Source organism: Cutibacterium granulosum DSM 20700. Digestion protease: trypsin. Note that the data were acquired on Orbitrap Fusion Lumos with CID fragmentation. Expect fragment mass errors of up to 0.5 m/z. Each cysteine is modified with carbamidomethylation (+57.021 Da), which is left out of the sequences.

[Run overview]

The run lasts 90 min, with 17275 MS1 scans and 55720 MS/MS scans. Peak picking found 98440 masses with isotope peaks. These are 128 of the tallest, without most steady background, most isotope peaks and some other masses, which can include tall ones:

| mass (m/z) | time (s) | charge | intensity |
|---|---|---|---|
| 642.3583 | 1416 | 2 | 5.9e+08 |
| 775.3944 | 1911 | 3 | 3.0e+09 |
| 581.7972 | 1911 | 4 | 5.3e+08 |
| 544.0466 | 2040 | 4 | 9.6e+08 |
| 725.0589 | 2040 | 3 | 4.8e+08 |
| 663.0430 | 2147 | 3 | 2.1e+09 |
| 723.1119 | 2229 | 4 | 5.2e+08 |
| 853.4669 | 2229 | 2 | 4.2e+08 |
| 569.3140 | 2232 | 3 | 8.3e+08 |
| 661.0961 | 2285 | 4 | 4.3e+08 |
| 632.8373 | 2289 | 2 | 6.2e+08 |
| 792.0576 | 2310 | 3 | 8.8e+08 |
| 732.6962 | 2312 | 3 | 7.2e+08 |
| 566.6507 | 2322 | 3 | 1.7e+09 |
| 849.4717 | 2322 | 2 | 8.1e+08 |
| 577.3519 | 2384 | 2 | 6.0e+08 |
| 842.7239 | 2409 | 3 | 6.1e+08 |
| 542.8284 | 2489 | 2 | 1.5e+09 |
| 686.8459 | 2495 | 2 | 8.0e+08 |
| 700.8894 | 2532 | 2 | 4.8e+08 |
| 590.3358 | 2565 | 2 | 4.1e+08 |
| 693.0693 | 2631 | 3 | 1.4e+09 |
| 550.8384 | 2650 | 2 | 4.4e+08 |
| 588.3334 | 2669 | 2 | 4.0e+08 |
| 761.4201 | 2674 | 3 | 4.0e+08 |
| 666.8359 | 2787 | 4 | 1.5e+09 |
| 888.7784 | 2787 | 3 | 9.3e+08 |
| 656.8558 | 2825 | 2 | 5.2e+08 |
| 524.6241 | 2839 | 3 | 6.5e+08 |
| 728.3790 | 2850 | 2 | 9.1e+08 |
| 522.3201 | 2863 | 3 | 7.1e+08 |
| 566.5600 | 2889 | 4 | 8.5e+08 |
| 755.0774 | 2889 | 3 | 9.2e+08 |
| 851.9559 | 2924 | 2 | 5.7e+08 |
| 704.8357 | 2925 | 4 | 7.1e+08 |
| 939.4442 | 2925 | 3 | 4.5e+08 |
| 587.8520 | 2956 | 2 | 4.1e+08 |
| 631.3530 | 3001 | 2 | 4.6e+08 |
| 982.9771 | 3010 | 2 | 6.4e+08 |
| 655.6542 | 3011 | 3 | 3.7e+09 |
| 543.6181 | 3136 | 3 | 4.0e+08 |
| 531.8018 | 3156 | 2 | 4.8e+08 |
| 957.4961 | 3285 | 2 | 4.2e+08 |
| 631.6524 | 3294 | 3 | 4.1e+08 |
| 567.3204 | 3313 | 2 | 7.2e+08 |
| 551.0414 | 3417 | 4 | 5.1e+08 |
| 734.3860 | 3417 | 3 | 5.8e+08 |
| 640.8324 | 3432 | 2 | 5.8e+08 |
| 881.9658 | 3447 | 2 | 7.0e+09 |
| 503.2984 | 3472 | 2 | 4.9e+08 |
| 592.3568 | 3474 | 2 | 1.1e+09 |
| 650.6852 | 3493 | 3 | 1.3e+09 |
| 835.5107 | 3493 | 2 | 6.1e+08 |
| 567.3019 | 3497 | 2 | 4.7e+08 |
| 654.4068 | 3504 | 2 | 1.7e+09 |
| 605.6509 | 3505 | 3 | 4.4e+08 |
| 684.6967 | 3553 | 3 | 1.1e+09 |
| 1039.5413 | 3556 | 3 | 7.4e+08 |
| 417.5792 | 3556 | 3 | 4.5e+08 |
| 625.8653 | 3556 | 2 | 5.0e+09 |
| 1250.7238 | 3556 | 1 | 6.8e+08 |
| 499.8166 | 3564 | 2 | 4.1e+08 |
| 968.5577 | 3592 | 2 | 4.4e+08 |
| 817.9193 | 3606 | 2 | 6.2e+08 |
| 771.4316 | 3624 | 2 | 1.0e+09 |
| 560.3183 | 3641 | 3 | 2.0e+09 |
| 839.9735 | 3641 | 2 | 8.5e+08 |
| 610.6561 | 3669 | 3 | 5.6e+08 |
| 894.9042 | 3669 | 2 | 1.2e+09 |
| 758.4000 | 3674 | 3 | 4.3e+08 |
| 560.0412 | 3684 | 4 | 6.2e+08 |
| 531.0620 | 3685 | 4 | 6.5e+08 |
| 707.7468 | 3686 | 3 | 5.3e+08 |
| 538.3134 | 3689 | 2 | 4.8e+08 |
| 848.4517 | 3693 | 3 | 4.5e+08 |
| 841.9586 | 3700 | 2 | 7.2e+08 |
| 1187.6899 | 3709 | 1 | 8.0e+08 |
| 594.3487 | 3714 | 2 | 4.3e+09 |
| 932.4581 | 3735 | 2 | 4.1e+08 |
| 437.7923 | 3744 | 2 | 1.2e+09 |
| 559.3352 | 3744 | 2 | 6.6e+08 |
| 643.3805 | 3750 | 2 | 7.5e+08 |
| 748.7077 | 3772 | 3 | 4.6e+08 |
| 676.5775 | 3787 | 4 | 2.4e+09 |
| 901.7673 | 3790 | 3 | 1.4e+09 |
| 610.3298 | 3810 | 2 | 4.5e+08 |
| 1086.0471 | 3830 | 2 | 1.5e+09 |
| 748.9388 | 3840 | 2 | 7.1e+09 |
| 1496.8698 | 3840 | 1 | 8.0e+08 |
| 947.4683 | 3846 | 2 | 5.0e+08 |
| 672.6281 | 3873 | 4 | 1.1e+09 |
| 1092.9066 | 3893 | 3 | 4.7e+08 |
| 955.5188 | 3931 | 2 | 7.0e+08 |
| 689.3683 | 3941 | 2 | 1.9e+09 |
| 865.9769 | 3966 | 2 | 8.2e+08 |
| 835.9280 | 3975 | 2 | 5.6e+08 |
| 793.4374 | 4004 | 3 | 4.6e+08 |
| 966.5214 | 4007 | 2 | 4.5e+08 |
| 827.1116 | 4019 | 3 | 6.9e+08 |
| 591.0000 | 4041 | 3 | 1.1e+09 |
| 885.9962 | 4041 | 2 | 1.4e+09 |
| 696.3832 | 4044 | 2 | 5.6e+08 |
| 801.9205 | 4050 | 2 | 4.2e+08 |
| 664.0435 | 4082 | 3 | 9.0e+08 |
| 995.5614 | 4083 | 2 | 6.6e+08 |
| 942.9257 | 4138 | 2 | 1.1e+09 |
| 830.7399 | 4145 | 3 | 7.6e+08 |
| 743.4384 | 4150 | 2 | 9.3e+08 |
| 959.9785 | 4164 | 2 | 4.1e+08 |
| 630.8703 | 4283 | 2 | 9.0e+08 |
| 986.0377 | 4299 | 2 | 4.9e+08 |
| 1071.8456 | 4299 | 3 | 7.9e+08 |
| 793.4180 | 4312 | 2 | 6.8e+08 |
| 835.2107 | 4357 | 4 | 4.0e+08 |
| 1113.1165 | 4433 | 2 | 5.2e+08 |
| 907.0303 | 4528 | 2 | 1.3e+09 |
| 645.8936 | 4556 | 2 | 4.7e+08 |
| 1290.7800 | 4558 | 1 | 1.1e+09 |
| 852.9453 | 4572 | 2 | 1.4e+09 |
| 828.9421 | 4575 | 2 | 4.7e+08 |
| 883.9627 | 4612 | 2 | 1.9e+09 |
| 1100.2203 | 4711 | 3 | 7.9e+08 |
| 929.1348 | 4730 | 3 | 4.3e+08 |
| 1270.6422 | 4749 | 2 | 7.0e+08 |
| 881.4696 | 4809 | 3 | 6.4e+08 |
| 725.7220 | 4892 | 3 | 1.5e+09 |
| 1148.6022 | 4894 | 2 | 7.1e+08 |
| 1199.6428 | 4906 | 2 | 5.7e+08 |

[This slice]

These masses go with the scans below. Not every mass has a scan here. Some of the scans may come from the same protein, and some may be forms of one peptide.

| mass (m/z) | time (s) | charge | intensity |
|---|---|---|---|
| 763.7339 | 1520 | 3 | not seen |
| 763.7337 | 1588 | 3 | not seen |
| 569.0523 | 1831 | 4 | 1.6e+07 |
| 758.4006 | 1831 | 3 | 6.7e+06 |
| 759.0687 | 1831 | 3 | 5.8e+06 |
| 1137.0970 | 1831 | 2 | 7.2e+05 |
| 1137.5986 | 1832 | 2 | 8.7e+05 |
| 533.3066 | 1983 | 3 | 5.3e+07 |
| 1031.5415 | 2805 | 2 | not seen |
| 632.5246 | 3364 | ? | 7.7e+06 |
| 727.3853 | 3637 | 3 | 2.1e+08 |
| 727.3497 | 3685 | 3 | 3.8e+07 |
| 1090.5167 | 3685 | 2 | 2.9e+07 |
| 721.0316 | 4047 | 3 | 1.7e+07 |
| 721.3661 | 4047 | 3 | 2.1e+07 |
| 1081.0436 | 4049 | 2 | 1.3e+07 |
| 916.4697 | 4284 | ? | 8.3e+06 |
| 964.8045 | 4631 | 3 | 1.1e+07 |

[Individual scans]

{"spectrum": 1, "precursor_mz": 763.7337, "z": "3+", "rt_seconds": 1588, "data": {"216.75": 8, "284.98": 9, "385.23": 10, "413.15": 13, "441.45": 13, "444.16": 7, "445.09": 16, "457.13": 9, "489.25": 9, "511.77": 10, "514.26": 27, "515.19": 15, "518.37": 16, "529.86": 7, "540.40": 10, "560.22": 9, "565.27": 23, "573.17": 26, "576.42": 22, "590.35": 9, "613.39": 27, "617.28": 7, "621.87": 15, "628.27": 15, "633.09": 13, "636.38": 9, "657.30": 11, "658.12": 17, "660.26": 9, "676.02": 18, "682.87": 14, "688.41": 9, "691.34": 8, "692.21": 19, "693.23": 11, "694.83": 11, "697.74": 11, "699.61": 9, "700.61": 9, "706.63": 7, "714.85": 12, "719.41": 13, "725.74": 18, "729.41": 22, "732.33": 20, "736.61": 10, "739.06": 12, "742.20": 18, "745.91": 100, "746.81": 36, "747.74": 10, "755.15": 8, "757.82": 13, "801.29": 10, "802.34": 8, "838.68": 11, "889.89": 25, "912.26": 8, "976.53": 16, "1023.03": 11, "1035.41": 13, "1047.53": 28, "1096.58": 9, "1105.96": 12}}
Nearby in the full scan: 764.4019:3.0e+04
Peptide: GGHRPAPPSGNTLASPM(ox)QGTIVK
Estimated confidence: probable
Peaks accounted for: 1047.53 (y(10)), 565.27 (b(12)^2), 576.42 (b(6)), 976.53 (y(9)), 621.87 (b(13)^2), 657.30 (b(14)^2), 688.41 (y(13)^2)

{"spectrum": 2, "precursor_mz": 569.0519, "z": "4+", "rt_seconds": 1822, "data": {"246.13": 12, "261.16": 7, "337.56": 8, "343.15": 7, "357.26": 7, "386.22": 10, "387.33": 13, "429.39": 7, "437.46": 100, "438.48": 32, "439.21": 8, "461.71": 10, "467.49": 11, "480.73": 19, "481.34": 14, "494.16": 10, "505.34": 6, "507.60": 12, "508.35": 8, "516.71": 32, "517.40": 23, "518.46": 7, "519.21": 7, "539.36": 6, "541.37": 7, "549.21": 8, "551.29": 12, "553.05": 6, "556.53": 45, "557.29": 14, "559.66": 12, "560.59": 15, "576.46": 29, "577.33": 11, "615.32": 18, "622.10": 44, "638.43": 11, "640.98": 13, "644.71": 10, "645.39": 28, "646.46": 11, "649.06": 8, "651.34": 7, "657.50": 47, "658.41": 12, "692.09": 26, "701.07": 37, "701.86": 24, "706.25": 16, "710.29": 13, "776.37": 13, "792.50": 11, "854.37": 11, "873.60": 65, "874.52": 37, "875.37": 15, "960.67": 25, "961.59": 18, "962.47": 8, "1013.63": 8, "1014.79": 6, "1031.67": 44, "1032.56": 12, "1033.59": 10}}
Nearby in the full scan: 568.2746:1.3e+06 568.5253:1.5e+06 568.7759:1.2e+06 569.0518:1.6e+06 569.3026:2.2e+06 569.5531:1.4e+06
Relative to scan 1, the neutral mass is about 16.00 Da lighter. Recurring here: that scan's b(6), b(13)^2 and b(14)^2. Shifted by that mass: scan 1's y(9) to 960.67, y(10) to 1031.67.
Peptide: GGHRPAPPSGNTLASPMQGTIVK
Estimated confidence: secure
Peaks accounted for: 437.46 (y(8)^2), 873.60 (y(8)), 657.50 (b(14)^2), 556.53 (b(12)-18^2), 1031.67 (y(10)), 622.10 (b(13)^2), 874.52 (y(8) 13C), 701.07 (b(15)^2), 516.71 (y(10)^2), 576.46 (b(6)), 645.39 (y(6)), 692.09 (b(15)-18^2), 960.67 (y(9)), 517.40 (y(5)), 961.59 (y(9) 13C), 776.37 (y(7)), 1032.56 (y(10) 13C), 246.13 (y(2)), 646.46 (y(6) 13C), 577.33 (b(6) 13C), 1013.63 (y(10)-18), 518.46 (y(5) 13C), 429.39 (b(9)^2), 505.34 (b(5))

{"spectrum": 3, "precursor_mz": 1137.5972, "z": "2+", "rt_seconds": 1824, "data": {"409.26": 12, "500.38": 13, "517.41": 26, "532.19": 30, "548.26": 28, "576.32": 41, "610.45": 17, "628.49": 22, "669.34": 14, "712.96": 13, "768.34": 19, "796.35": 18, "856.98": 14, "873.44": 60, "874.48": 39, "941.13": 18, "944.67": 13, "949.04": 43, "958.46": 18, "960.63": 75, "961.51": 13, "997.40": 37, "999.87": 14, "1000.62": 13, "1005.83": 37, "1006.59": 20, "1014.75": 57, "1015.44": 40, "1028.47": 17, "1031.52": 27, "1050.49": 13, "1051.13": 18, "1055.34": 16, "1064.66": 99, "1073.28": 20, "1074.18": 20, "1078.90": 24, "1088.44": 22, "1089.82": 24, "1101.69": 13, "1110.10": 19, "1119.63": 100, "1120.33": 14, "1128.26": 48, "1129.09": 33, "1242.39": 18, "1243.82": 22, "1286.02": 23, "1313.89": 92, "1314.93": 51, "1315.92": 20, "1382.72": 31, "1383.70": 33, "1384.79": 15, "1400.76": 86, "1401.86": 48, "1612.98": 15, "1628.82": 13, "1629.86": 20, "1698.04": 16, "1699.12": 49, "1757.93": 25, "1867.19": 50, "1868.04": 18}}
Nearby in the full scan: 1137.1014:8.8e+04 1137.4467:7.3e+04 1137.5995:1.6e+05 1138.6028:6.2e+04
Peptide: GGHRPAPPSGNTLASPMQ(deam)GTIVK
Estimated confidence: uncertain
Next best: GGHRPAPPSGNTLASPMQGTIVK with an M+1 precursor [outside chance]; GGHRPAPPSGN(deam)TLASPMQGTIVK [outside chance]
Either deamidation, or the instrument picked a heavier isotope.
Peaks accounted for, assuming the first: 1064.66 (b(22)^2), 1313.89 (b(14)), 1400.76 (b(15)), 1314.93 (b(14) 13C), 1867.19 (y(19)), 1699.12 (y(17)), 1128.26 (p-18^2), 1401.86 (b(15) 13C), 576.32 (b(6)), 1383.70 (b(15)-17), 1382.72 (b(15)-18), 548.26 (a(6)), 517.41 (y(5)), 1757.93 (b(18)), 628.49 (y(6)-18), 1868.04 (y(19) 13C), 1028.47 (b(11)), 1384.79 (b(15)-17 13C), 500.38 (y(5)-17), 1628.82 (b(17)), 944.67 (y(9)-17)

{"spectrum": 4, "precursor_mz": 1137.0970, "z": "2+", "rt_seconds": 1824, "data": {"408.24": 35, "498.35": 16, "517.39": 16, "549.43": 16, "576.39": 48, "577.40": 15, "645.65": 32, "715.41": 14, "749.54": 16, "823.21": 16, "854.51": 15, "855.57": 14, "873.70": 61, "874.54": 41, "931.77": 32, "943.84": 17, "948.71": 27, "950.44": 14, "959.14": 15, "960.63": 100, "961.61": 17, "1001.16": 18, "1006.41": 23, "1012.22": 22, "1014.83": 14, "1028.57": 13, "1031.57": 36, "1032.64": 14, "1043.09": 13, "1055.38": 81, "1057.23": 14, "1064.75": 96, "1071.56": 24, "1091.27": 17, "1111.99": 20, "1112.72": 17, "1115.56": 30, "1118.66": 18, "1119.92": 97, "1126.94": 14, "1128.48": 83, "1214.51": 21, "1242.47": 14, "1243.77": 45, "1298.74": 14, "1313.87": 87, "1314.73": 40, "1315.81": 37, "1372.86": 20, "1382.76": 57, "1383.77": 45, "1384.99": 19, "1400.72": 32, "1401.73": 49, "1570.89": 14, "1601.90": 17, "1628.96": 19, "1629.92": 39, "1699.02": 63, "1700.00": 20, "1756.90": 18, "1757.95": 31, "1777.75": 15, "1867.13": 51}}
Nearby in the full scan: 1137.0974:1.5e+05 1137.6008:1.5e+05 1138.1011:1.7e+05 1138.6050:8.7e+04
Same neutral mass as scan 2, at another charge and at about the same time. Shared peaks include scan 2's b(6), y(5), y(6), y(8), y(9) and y(10).
Peptide: GGHRPAPPSGNTLASPMQGTIVK
Estimated confidence: probable
Peaks accounted for: 960.63 (y(9)), 1313.87 (b(14)), 1128.48 (p-18^2), 873.70 (y(8)), 1382.76 (b(15)-18), 576.39 (b(6)), 1383.77 (b(15)-18 13C), 874.54 (y(8) 13C), 1314.73 (b(14) 13C), 1031.57 (y(10)), 408.24 (b(4)), 1400.72 (b(15)), 645.65 (y(6)), 1372.86 (a(15)), 1628.96 (b(17)), 1756.90 (b(18)), 1112.72 (b(12)-17), 961.61 (y(9) 13C), 517.39 (y(5)), 749.54 (b(16)^2), 577.40 (b(6) 13C), 1032.64 (y(10) 13C), 1028.57 (b(11))

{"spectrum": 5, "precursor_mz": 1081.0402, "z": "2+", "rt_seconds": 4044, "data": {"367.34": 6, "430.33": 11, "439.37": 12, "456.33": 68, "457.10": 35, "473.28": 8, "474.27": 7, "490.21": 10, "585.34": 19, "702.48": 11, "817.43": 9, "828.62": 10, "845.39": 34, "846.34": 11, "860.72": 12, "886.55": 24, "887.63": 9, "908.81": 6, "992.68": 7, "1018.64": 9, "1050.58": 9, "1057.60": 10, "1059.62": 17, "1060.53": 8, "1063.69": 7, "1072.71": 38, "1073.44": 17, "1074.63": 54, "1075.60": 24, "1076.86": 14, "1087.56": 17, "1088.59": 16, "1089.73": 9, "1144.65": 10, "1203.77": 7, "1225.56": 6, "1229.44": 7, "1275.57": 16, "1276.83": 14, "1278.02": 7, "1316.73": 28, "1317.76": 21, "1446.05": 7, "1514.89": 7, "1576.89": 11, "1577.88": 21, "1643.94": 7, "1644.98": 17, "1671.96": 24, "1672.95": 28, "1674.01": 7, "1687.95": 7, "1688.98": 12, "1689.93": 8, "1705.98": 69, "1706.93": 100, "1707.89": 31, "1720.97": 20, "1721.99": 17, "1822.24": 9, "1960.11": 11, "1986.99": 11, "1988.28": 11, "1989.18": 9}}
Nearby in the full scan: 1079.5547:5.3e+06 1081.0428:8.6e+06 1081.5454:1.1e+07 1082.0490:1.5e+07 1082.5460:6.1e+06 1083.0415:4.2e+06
Peptide: RALDEMEIEGMPSVIPFAR
Estimated confidence: secure
Peaks accounted for: 1705.98 (y(15)), 456.33 (b(4)), 1074.63 (y(10)), 845.39 (b(7)), 1672.95 (b(15) 13C), 1316.73 (y(12)), 886.55 (y(8)), 1075.60 (y(10) 13C), 1671.96 (b(15)), 1317.76 (y(12) 13C), 585.34 (b(5)), 1087.56 (b(9)), 1275.57 (b(11)), 439.37 (b(4)-17), 1986.99 (b(18)), 1576.89 (y(14)), 846.34 (b(7) 13C), 702.48 (y(6)), 490.21 (y(4)), 1144.65 (b(10)), 1057.60 (y(10)-17), 887.63 (y(8) 13C), 817.43 (a(7)), 473.28 (y(4)-17), 1643.94 (a(15)), 1687.95 (y(15)-18), 1203.77 (y(11))

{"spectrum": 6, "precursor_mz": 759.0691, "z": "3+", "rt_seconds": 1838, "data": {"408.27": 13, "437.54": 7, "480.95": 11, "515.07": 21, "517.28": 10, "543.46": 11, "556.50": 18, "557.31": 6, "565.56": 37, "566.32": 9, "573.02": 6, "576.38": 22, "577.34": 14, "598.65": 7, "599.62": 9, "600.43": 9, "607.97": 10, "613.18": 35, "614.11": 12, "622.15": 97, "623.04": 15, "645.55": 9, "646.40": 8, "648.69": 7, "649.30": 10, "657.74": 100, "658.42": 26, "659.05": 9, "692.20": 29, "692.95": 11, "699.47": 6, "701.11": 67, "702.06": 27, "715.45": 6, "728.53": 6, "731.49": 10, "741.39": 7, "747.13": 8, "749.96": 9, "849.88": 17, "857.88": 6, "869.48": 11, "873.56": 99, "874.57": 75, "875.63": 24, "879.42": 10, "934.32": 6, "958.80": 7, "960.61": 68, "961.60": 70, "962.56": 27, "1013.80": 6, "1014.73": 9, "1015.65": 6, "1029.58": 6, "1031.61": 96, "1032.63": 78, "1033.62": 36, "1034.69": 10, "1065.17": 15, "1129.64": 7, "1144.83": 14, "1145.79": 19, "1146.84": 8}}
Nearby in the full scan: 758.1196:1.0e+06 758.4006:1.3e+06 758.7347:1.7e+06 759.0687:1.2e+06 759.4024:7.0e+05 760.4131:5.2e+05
Peptide: GGHRPAPPSGN(deam)TLASPMQGTIVK with an M+1 precursor
Estimated confidence: uncertain
Next best: GGHRPAPPSGNTLASPMQGTIVK with an M+2 precursor [outside chance]
Either deamidation, or the instrument picked a heavier isotope.
Peaks accounted for, assuming the first: 657.74 (b(14)^2), 873.56 (y(8)), 622.15 (b(13)^2), 1031.61 (y(10)), 1032.63 (y(10) 13C), 960.61 (y(9)), 565.56 (b(12)^2), 576.38 (b(6)), 849.88 (y(17)^2), 1144.83 (y(11)), 408.27 (b(4)), 480.95 (y(9)^2), 517.28 (y(5)), 879.42 (b(18)^2), 645.55 (y(6)), 749.96 (b(16)^2), 958.80 (b(20)^2), 437.54 (y(8)^2), 573.02 (y(11)^2), 934.32 (y(19)^2), 1029.58 (b(11))

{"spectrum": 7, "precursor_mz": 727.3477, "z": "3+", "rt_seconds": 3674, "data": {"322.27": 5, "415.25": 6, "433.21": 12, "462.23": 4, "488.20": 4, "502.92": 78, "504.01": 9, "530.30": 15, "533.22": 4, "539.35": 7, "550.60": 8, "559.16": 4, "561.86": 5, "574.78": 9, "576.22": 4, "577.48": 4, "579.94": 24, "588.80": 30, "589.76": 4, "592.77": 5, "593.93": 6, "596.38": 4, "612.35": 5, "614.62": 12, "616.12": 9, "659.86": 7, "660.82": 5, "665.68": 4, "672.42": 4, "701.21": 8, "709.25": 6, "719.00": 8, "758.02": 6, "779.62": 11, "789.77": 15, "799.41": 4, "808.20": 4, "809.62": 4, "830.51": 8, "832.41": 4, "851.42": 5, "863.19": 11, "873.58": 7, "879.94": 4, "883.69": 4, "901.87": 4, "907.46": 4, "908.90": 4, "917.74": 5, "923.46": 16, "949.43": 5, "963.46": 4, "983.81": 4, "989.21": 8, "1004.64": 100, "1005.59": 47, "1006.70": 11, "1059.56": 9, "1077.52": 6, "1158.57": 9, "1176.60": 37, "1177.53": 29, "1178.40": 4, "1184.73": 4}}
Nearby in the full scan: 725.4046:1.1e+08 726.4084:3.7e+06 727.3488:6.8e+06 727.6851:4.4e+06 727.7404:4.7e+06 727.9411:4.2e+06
Peptide: VDEGYHSGMTVPGAFDSLIGK
Estimated confidence: secure
Peaks accounted for: 1004.64 (y(10)), 502.92 (y(10)^2), 1005.59 (y(10) 13C), 1176.60 (b(11)), 588.80 (b(11)^2), 1177.53 (b(11) 13C), 579.94 (b(11)-18^2), 923.46 (b(18)-18^2), 530.30 (b(10)-18^2), 779.62 (y(7)), 1158.57 (b(11)-18), 1059.56 (b(10)-18), 701.21 (b(6) or b(14)^2), 989.21 (b(19)^2), 539.35 (b(10)^2), 1077.52 (b(10)), 907.46 (y(9)), 983.81 (y(19)^2)

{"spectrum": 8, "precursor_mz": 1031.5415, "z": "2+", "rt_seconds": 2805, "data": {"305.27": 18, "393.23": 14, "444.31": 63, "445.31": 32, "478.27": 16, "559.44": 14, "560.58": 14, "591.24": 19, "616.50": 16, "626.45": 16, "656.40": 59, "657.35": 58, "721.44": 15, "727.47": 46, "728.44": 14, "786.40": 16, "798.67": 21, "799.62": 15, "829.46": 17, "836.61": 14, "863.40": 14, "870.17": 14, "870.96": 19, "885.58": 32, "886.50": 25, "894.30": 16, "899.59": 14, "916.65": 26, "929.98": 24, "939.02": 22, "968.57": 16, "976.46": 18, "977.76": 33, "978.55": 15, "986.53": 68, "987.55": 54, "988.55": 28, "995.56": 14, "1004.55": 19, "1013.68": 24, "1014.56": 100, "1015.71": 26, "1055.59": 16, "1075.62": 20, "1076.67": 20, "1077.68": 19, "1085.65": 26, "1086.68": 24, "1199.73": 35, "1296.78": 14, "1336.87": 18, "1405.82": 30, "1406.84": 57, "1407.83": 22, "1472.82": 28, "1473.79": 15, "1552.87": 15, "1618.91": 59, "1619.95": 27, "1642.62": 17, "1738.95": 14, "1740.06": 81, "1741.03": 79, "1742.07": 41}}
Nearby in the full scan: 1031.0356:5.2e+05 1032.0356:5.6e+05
Peptide: not identified

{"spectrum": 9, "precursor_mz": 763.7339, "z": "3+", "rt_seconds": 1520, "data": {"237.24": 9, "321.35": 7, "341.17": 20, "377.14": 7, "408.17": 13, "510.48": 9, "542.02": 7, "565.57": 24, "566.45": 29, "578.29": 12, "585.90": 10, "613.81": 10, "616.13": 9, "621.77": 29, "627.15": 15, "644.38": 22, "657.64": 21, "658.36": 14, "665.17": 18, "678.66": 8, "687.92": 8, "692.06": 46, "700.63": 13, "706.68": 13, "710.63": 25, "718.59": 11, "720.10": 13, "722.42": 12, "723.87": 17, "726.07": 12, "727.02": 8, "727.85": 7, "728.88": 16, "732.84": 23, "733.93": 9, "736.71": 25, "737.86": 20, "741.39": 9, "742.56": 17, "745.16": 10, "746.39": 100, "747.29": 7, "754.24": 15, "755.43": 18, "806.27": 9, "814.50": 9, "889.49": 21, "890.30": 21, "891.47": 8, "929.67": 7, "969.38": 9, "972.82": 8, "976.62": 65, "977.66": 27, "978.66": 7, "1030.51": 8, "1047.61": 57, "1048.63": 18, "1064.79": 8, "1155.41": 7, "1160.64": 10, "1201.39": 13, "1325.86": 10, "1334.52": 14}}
Same precursor as scan 1. Shared peaks include scan 1's b(12)^2, b(13)^2, b(14)^2, y(9) and y(10).
Peptide: GGHRPAPPSGNTLASPM(ox)QGTIVK
Estimated confidence: probable
Peaks accounted for: 976.62 (y(9)), 1047.61 (y(10)), 692.06 (b(15)-18^2), 621.77 (b(13)^2), 977.66 (y(9) 13C), 565.57 (b(12)^2), 657.64 (b(14)^2), 889.49 (y(8)), 1048.63 (y(10) 13C), 408.17 (b(4)), 726.07 (y(21)^3), 1160.64 (y(11)), 745.16 (y(22)^3), 1030.51 (y(10)-17)

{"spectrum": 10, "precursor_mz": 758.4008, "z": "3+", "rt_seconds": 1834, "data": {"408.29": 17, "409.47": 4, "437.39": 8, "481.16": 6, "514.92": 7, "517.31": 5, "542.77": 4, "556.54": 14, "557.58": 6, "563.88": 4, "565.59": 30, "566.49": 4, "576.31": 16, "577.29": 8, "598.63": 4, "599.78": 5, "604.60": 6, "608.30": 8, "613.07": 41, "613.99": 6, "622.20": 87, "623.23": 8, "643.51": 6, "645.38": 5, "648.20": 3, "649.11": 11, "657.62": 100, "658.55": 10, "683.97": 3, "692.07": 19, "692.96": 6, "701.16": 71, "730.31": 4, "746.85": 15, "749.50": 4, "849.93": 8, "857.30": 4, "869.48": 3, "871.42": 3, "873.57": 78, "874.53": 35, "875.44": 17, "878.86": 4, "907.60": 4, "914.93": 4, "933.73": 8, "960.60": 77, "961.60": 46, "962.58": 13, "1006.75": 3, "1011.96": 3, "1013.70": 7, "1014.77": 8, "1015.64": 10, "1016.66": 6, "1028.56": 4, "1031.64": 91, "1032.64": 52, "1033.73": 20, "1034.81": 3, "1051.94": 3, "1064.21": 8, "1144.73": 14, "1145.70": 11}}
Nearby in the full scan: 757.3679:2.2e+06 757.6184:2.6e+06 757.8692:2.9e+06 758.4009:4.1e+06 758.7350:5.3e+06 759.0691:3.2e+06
The same neutral mass as scan 4, in a different charge state and at about the same time. Shared peaks include scan 4's b(4), b(6), b(11), b(16)^2, y(5), y(8), y(9) and y(10).
Peptide: GGHRPAPPSGNTLASPMQGTIVK
Estimated confidence: secure
Peaks accounted for: 657.62 (b(14)^2), 1031.64 (y(10)), 622.20 (b(13)^2), 873.57 (y(8)), 960.60 (y(9)), 701.16 (b(15)^2), 1032.64 (y(10) 13C), 961.60 (y(9) 13C), 613.07 (b(13)-18^2), 874.53 (y(8) 13C), 565.59 (b(12)^2), 692.07 (b(15)-18^2), 408.29 (b(4)), 576.31 (b(6)), 1144.73 (y(11)), 556.54 (b(12)-18^2), 1145.70 (y(11) 13C), 933.73 (y(19)^2), 849.93 (y(17)^2), 577.29 (b(6) 13C), 1064.21 (b(22)^2), 514.92 (b(11)^2), 1013.70 (y(10)-18), 517.31 (y(5)), 907.60 (b(19)^2), 409.47 (b(4) 13C), 1028.56 (b(11)), 749.50 (b(16)^2)

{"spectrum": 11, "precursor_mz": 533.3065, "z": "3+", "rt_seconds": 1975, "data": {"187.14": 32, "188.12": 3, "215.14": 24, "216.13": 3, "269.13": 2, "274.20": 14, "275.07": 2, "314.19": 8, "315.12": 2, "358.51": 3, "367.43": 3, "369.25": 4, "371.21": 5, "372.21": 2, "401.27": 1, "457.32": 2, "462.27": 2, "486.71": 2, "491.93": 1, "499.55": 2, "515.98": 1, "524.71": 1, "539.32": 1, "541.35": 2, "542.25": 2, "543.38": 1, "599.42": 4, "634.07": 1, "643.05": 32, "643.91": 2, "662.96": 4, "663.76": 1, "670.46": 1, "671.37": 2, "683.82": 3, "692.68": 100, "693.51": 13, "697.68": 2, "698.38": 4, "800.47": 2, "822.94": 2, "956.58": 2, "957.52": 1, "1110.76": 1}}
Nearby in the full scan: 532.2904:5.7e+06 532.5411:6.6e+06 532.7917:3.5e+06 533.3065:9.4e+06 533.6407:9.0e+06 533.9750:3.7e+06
Peptide: DVVVEVNGKRVEVR
Estimated confidence: favoured
Peaks accounted for: 692.68 (y(12)^2), 643.05 (y(11)^2), 187.14 (a(2)), 215.14 (b(2)), 274.20 (y(2)), 314.19 (b(3)), 662.96 (b(12)^2), 369.25 (b(7)-18^2)

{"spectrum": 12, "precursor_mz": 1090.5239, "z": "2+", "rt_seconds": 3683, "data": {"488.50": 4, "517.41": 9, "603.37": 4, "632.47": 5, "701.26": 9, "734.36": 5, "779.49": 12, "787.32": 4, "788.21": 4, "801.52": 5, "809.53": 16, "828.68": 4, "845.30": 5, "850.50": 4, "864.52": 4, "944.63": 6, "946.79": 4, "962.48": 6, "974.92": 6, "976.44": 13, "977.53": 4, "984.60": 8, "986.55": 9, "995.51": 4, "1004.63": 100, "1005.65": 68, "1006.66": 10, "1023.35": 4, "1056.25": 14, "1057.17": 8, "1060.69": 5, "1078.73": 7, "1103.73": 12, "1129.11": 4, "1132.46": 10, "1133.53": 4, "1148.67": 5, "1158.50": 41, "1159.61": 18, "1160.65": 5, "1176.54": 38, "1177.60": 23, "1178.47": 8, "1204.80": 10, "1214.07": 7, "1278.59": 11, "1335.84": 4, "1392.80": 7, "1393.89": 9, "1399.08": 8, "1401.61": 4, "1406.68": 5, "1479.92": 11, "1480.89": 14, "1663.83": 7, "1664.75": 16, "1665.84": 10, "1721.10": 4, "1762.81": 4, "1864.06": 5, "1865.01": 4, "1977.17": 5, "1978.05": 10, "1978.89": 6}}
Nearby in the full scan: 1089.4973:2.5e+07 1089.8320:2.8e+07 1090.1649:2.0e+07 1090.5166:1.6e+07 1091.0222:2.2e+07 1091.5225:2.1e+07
Same neutral mass as scan 7, in a different charge state and at about the same time. The peaks in common include that scan's b(11), y(7) and y(10).
Peptide: VDEGYHSGMTVPGAFDSLIGK
Estimated confidence: secure
Peaks accounted for: 1004.63 (y(10)), 1005.65 (y(10) 13C), 1158.50 (b(11)-18), 1176.54 (b(11)), 1177.60 (b(11) 13C), 1159.61 (b(11)-18 13C), 976.44 (b(9)), 779.49 (y(7)), 1103.73 (y(11)), 1479.92 (y(15)), 1204.80 (y(12)), 986.55 (y(10)-18), 701.26 (b(6)), 517.41 (y(5)), 1392.80 (y(14)), 1663.83 (b(16)), 1864.06 (b(18)), 632.47 (y(6)), 845.30 (b(8)), 1977.17 (b(19)), 1865.01 (b(18) 13C), 1335.84 (y(13)), 850.50 (y(8)), 977.53 (b(9) 13C), 1401.61 (b(14))

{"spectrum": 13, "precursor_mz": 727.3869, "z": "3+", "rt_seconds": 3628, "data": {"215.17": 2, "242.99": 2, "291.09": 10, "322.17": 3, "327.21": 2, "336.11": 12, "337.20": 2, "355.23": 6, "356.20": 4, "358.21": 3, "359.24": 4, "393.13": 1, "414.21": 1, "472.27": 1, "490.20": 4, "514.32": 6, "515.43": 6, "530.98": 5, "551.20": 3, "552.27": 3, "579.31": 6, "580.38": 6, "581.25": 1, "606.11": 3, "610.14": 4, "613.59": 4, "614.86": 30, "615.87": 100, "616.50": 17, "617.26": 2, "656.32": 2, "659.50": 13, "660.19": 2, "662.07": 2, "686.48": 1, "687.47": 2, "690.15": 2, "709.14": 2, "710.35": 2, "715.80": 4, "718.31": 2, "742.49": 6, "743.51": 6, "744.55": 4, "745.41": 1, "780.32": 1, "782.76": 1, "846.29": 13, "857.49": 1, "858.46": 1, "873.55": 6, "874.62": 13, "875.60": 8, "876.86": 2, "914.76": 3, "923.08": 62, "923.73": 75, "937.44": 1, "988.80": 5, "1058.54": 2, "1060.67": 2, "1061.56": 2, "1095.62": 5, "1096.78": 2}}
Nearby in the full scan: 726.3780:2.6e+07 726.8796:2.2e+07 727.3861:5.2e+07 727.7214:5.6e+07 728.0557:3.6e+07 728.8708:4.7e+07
Peptide: GFMPGPGTLTVWRPPTGPGVR
Estimated confidence: secure
Peaks accounted for: 615.87 (y(18)^3), 923.08 (y(18)^2), 846.29 (y(16)^2), 874.62 (y(17)^2), 659.50 (y(19)^3), 336.11 (b(3)), 988.80 (y(19)^2), 490.20 (b(5)), 662.07 (y(12)^2), 1058.54 (b(11))

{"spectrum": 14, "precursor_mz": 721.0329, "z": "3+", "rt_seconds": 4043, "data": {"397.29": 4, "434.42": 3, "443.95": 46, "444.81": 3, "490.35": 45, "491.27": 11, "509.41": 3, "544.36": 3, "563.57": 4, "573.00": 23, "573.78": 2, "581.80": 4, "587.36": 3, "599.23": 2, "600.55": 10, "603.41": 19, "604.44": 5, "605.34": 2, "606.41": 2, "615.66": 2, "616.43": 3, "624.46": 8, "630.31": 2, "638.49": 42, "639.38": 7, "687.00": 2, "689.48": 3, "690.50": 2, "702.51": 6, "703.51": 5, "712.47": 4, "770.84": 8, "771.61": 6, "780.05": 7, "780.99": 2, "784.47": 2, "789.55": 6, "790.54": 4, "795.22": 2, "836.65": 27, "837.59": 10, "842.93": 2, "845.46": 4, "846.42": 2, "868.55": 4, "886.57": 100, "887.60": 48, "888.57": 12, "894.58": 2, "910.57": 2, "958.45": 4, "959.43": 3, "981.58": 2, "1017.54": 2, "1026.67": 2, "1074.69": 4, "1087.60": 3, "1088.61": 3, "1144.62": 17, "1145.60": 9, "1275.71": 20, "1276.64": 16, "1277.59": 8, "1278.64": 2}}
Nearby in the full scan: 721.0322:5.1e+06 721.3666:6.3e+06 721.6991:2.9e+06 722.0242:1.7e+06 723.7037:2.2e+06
Same neutral mass as scan 5, in a different charge state and at about the same time. The peaks in common include scan 5's b(7), b(9), b(10), b(11), y(4), y(6), y(8) and y(10).
Peptide: RALDEMEIEGMPSVIPFAR
Estimated confidence: secure
Peaks accounted for: 886.57 (y(8)), 887.60 (y(8) 13C), 443.95 (y(8)^2), 490.35 (y(4)), 638.49 (b(11)^2), 836.65 (b(15)^2), 573.00 (b(10)^2), 1275.71 (b(11)), 603.41 (y(5)), 1144.62 (b(10)), 1276.64 (b(11) 13C), 491.27 (y(4) 13C), 1145.60 (b(10) 13C), 702.51 (y(6)), 789.55 (y(7)), 604.44 (y(5) 13C), 868.55 (y(8)-18), 1074.69 (y(10)), 845.46 (b(7)), 544.36 (b(9)^2), 1087.60 (b(9)), 509.41 (y(9)^2), 687.00 (b(12)^2), 846.42 (b(7) 13C), 1017.54 (y(9))

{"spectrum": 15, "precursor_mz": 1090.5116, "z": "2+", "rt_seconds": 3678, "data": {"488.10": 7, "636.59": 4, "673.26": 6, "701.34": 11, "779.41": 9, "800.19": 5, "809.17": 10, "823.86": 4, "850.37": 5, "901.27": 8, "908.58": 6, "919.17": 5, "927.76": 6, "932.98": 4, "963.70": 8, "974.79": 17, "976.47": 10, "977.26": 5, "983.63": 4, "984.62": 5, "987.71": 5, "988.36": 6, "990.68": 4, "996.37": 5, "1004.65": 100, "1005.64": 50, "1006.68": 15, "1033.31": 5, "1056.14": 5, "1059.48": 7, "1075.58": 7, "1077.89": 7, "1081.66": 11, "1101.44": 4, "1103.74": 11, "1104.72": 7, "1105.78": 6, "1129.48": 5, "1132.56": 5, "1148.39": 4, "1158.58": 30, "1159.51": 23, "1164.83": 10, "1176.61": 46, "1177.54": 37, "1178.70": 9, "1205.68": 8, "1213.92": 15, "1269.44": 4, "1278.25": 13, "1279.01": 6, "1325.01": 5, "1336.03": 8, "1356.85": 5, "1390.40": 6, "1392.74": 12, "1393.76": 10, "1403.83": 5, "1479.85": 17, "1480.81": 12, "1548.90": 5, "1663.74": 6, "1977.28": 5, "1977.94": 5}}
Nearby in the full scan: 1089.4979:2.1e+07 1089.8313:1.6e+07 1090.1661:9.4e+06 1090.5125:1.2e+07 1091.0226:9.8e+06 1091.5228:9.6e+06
Same neutral mass as scan 7, at another charge and at about the same time. Shared peaks include scan 7's b(11), y(7), y(10) and y(19)^2.
Peptide: VDEGYHSGMTVPGAFDSLIGK
Estimated confidence: probable
Peaks accounted for: 1004.65 (y(10)), 1005.64 (y(10) 13C), 1176.61 (b(11)), 1177.54 (b(11) 13C), 1158.58 (b(11)-18), 1159.51 (b(11)-18 13C), 974.79 (y(19)-18^2), 1479.85 (y(15)), 1392.74 (y(14)), 1480.81 (y(15) 13C), 1103.74 (y(11)), 701.34 (b(6)), 1081.66 (p-18^2), 809.17 (y(16)^2), 1393.76 (y(14) 13C), 976.47 (b(9)), 779.41 (y(7)), 1104.72 (y(11) 13C), 1059.48 (b(10)-18), 1663.74 (b(16)), 1548.90 (b(15)), 919.17 (y(18)^2), 987.71 (y(10)-17), 983.63 (y(19)^2)

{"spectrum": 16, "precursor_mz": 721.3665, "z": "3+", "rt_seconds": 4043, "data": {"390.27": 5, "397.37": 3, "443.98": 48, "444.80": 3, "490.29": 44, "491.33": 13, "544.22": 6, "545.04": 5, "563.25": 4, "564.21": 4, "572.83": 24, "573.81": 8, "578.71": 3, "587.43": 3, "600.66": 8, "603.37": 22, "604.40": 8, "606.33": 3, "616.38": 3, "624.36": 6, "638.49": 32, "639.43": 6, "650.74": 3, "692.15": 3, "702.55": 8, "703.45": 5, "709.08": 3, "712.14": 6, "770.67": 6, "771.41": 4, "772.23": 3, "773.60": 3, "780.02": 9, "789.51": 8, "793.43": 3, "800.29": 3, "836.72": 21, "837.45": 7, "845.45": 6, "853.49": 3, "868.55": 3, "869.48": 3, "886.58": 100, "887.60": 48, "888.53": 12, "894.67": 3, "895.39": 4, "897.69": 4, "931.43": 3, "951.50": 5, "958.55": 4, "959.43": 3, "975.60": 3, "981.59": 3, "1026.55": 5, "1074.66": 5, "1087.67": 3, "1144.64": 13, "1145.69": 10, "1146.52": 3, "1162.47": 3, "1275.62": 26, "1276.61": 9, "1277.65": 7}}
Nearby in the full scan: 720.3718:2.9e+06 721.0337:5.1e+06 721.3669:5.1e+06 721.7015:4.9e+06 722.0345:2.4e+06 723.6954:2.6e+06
Peptide: RALDEMEIEGMPSVIPFAR with an M+1 precursor
Estimated confidence: secure
Peaks accounted for: 886.58 (y(8)), 887.60 (y(8) 13C), 443.98 (y(8)^2), 490.29 (y(4)), 638.49 (b(11)^2), 1275.62 (b(11)), 572.83 (b(10)^2), 603.37 (y(5)), 836.72 (b(15)^2), 491.33 (y(4) 13C), 1144.64 (b(10)), 1145.69 (b(10) 13C), 1276.61 (b(11) 13C), 780.02 (b(14)^2), 702.55 (y(6)), 604.40 (y(5) 13C), 789.51 (y(7)), 845.45 (b(7)), 1074.66 (y(10)), 703.45 (y(6) 13C), 868.55 (y(8)-18), 853.49 (y(15)^2), 1087.67 (b(9))

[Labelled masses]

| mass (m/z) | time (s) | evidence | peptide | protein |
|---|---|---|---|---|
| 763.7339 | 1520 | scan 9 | GGHRPAPPSGNTLASPM(ox)QGTIVK | biotin carboxylase (U1F989) |
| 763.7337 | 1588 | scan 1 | GGHRPAPPSGNTLASPM(ox)QGTIVK | biotin carboxylase (U1F989) |
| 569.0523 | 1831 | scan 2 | GGHRPAPPSGNTLASPMQGTIVK | biotin carboxylase (U1F989) |
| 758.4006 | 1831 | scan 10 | GGHRPAPPSGNTLASPMQGTIVK | biotin carboxylase (U1F989) |
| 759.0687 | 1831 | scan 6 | GGHRPAPPSGN(deam)TLASPMQGTIVK with an M+1 precursor (uncertain) | biotin carboxylase (U1F989) |
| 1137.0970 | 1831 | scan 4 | GGHRPAPPSGNTLASPMQGTIVK | biotin carboxylase (U1F989) |
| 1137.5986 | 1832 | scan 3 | GGHRPAPPSGNTLASPMQ(deam)GTIVK (uncertain) | biotin carboxylase (U1F989) |
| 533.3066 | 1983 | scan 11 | DVVVEVNGKRVEVR (uncertain) | biotin carboxylase (U1F989), if the peptide is right |
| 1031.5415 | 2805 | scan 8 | no label | - |
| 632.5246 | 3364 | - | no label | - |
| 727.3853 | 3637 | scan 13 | GFMPGPGTLTVWRPPTGPGVR | biotin carboxylase (U1F989) |
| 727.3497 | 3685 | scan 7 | VDEGYHSGMTVPGAFDSLIGK | biotin carboxylase (U1F989) |
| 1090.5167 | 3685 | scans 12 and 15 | VDEGYHSGMTVPGAFDSLIGK | biotin carboxylase (U1F989) |
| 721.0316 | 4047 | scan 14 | RALDEMEIEGMPSVIPFAR | biotin carboxylase (U1F989) |
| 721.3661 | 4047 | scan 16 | RALDEMEIEGMPSVIPFAR with an M+1 precursor | biotin carboxylase (U1F989) |
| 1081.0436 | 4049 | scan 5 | RALDEMEIEGMPSVIPFAR | biotin carboxylase (U1F989) |
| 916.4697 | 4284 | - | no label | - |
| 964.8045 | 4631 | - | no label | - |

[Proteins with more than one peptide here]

- Scans 1, 2, 3, 4, 5, 6, 7, 9, 10, 12, 13, 14, 15 and 16: 4 peptides of biotin carboxylase (H641_06855, U1F989). These scans cover residues 348-389, 406-424 and 510-532 of its 591 residues. Scan 11 may belong here too.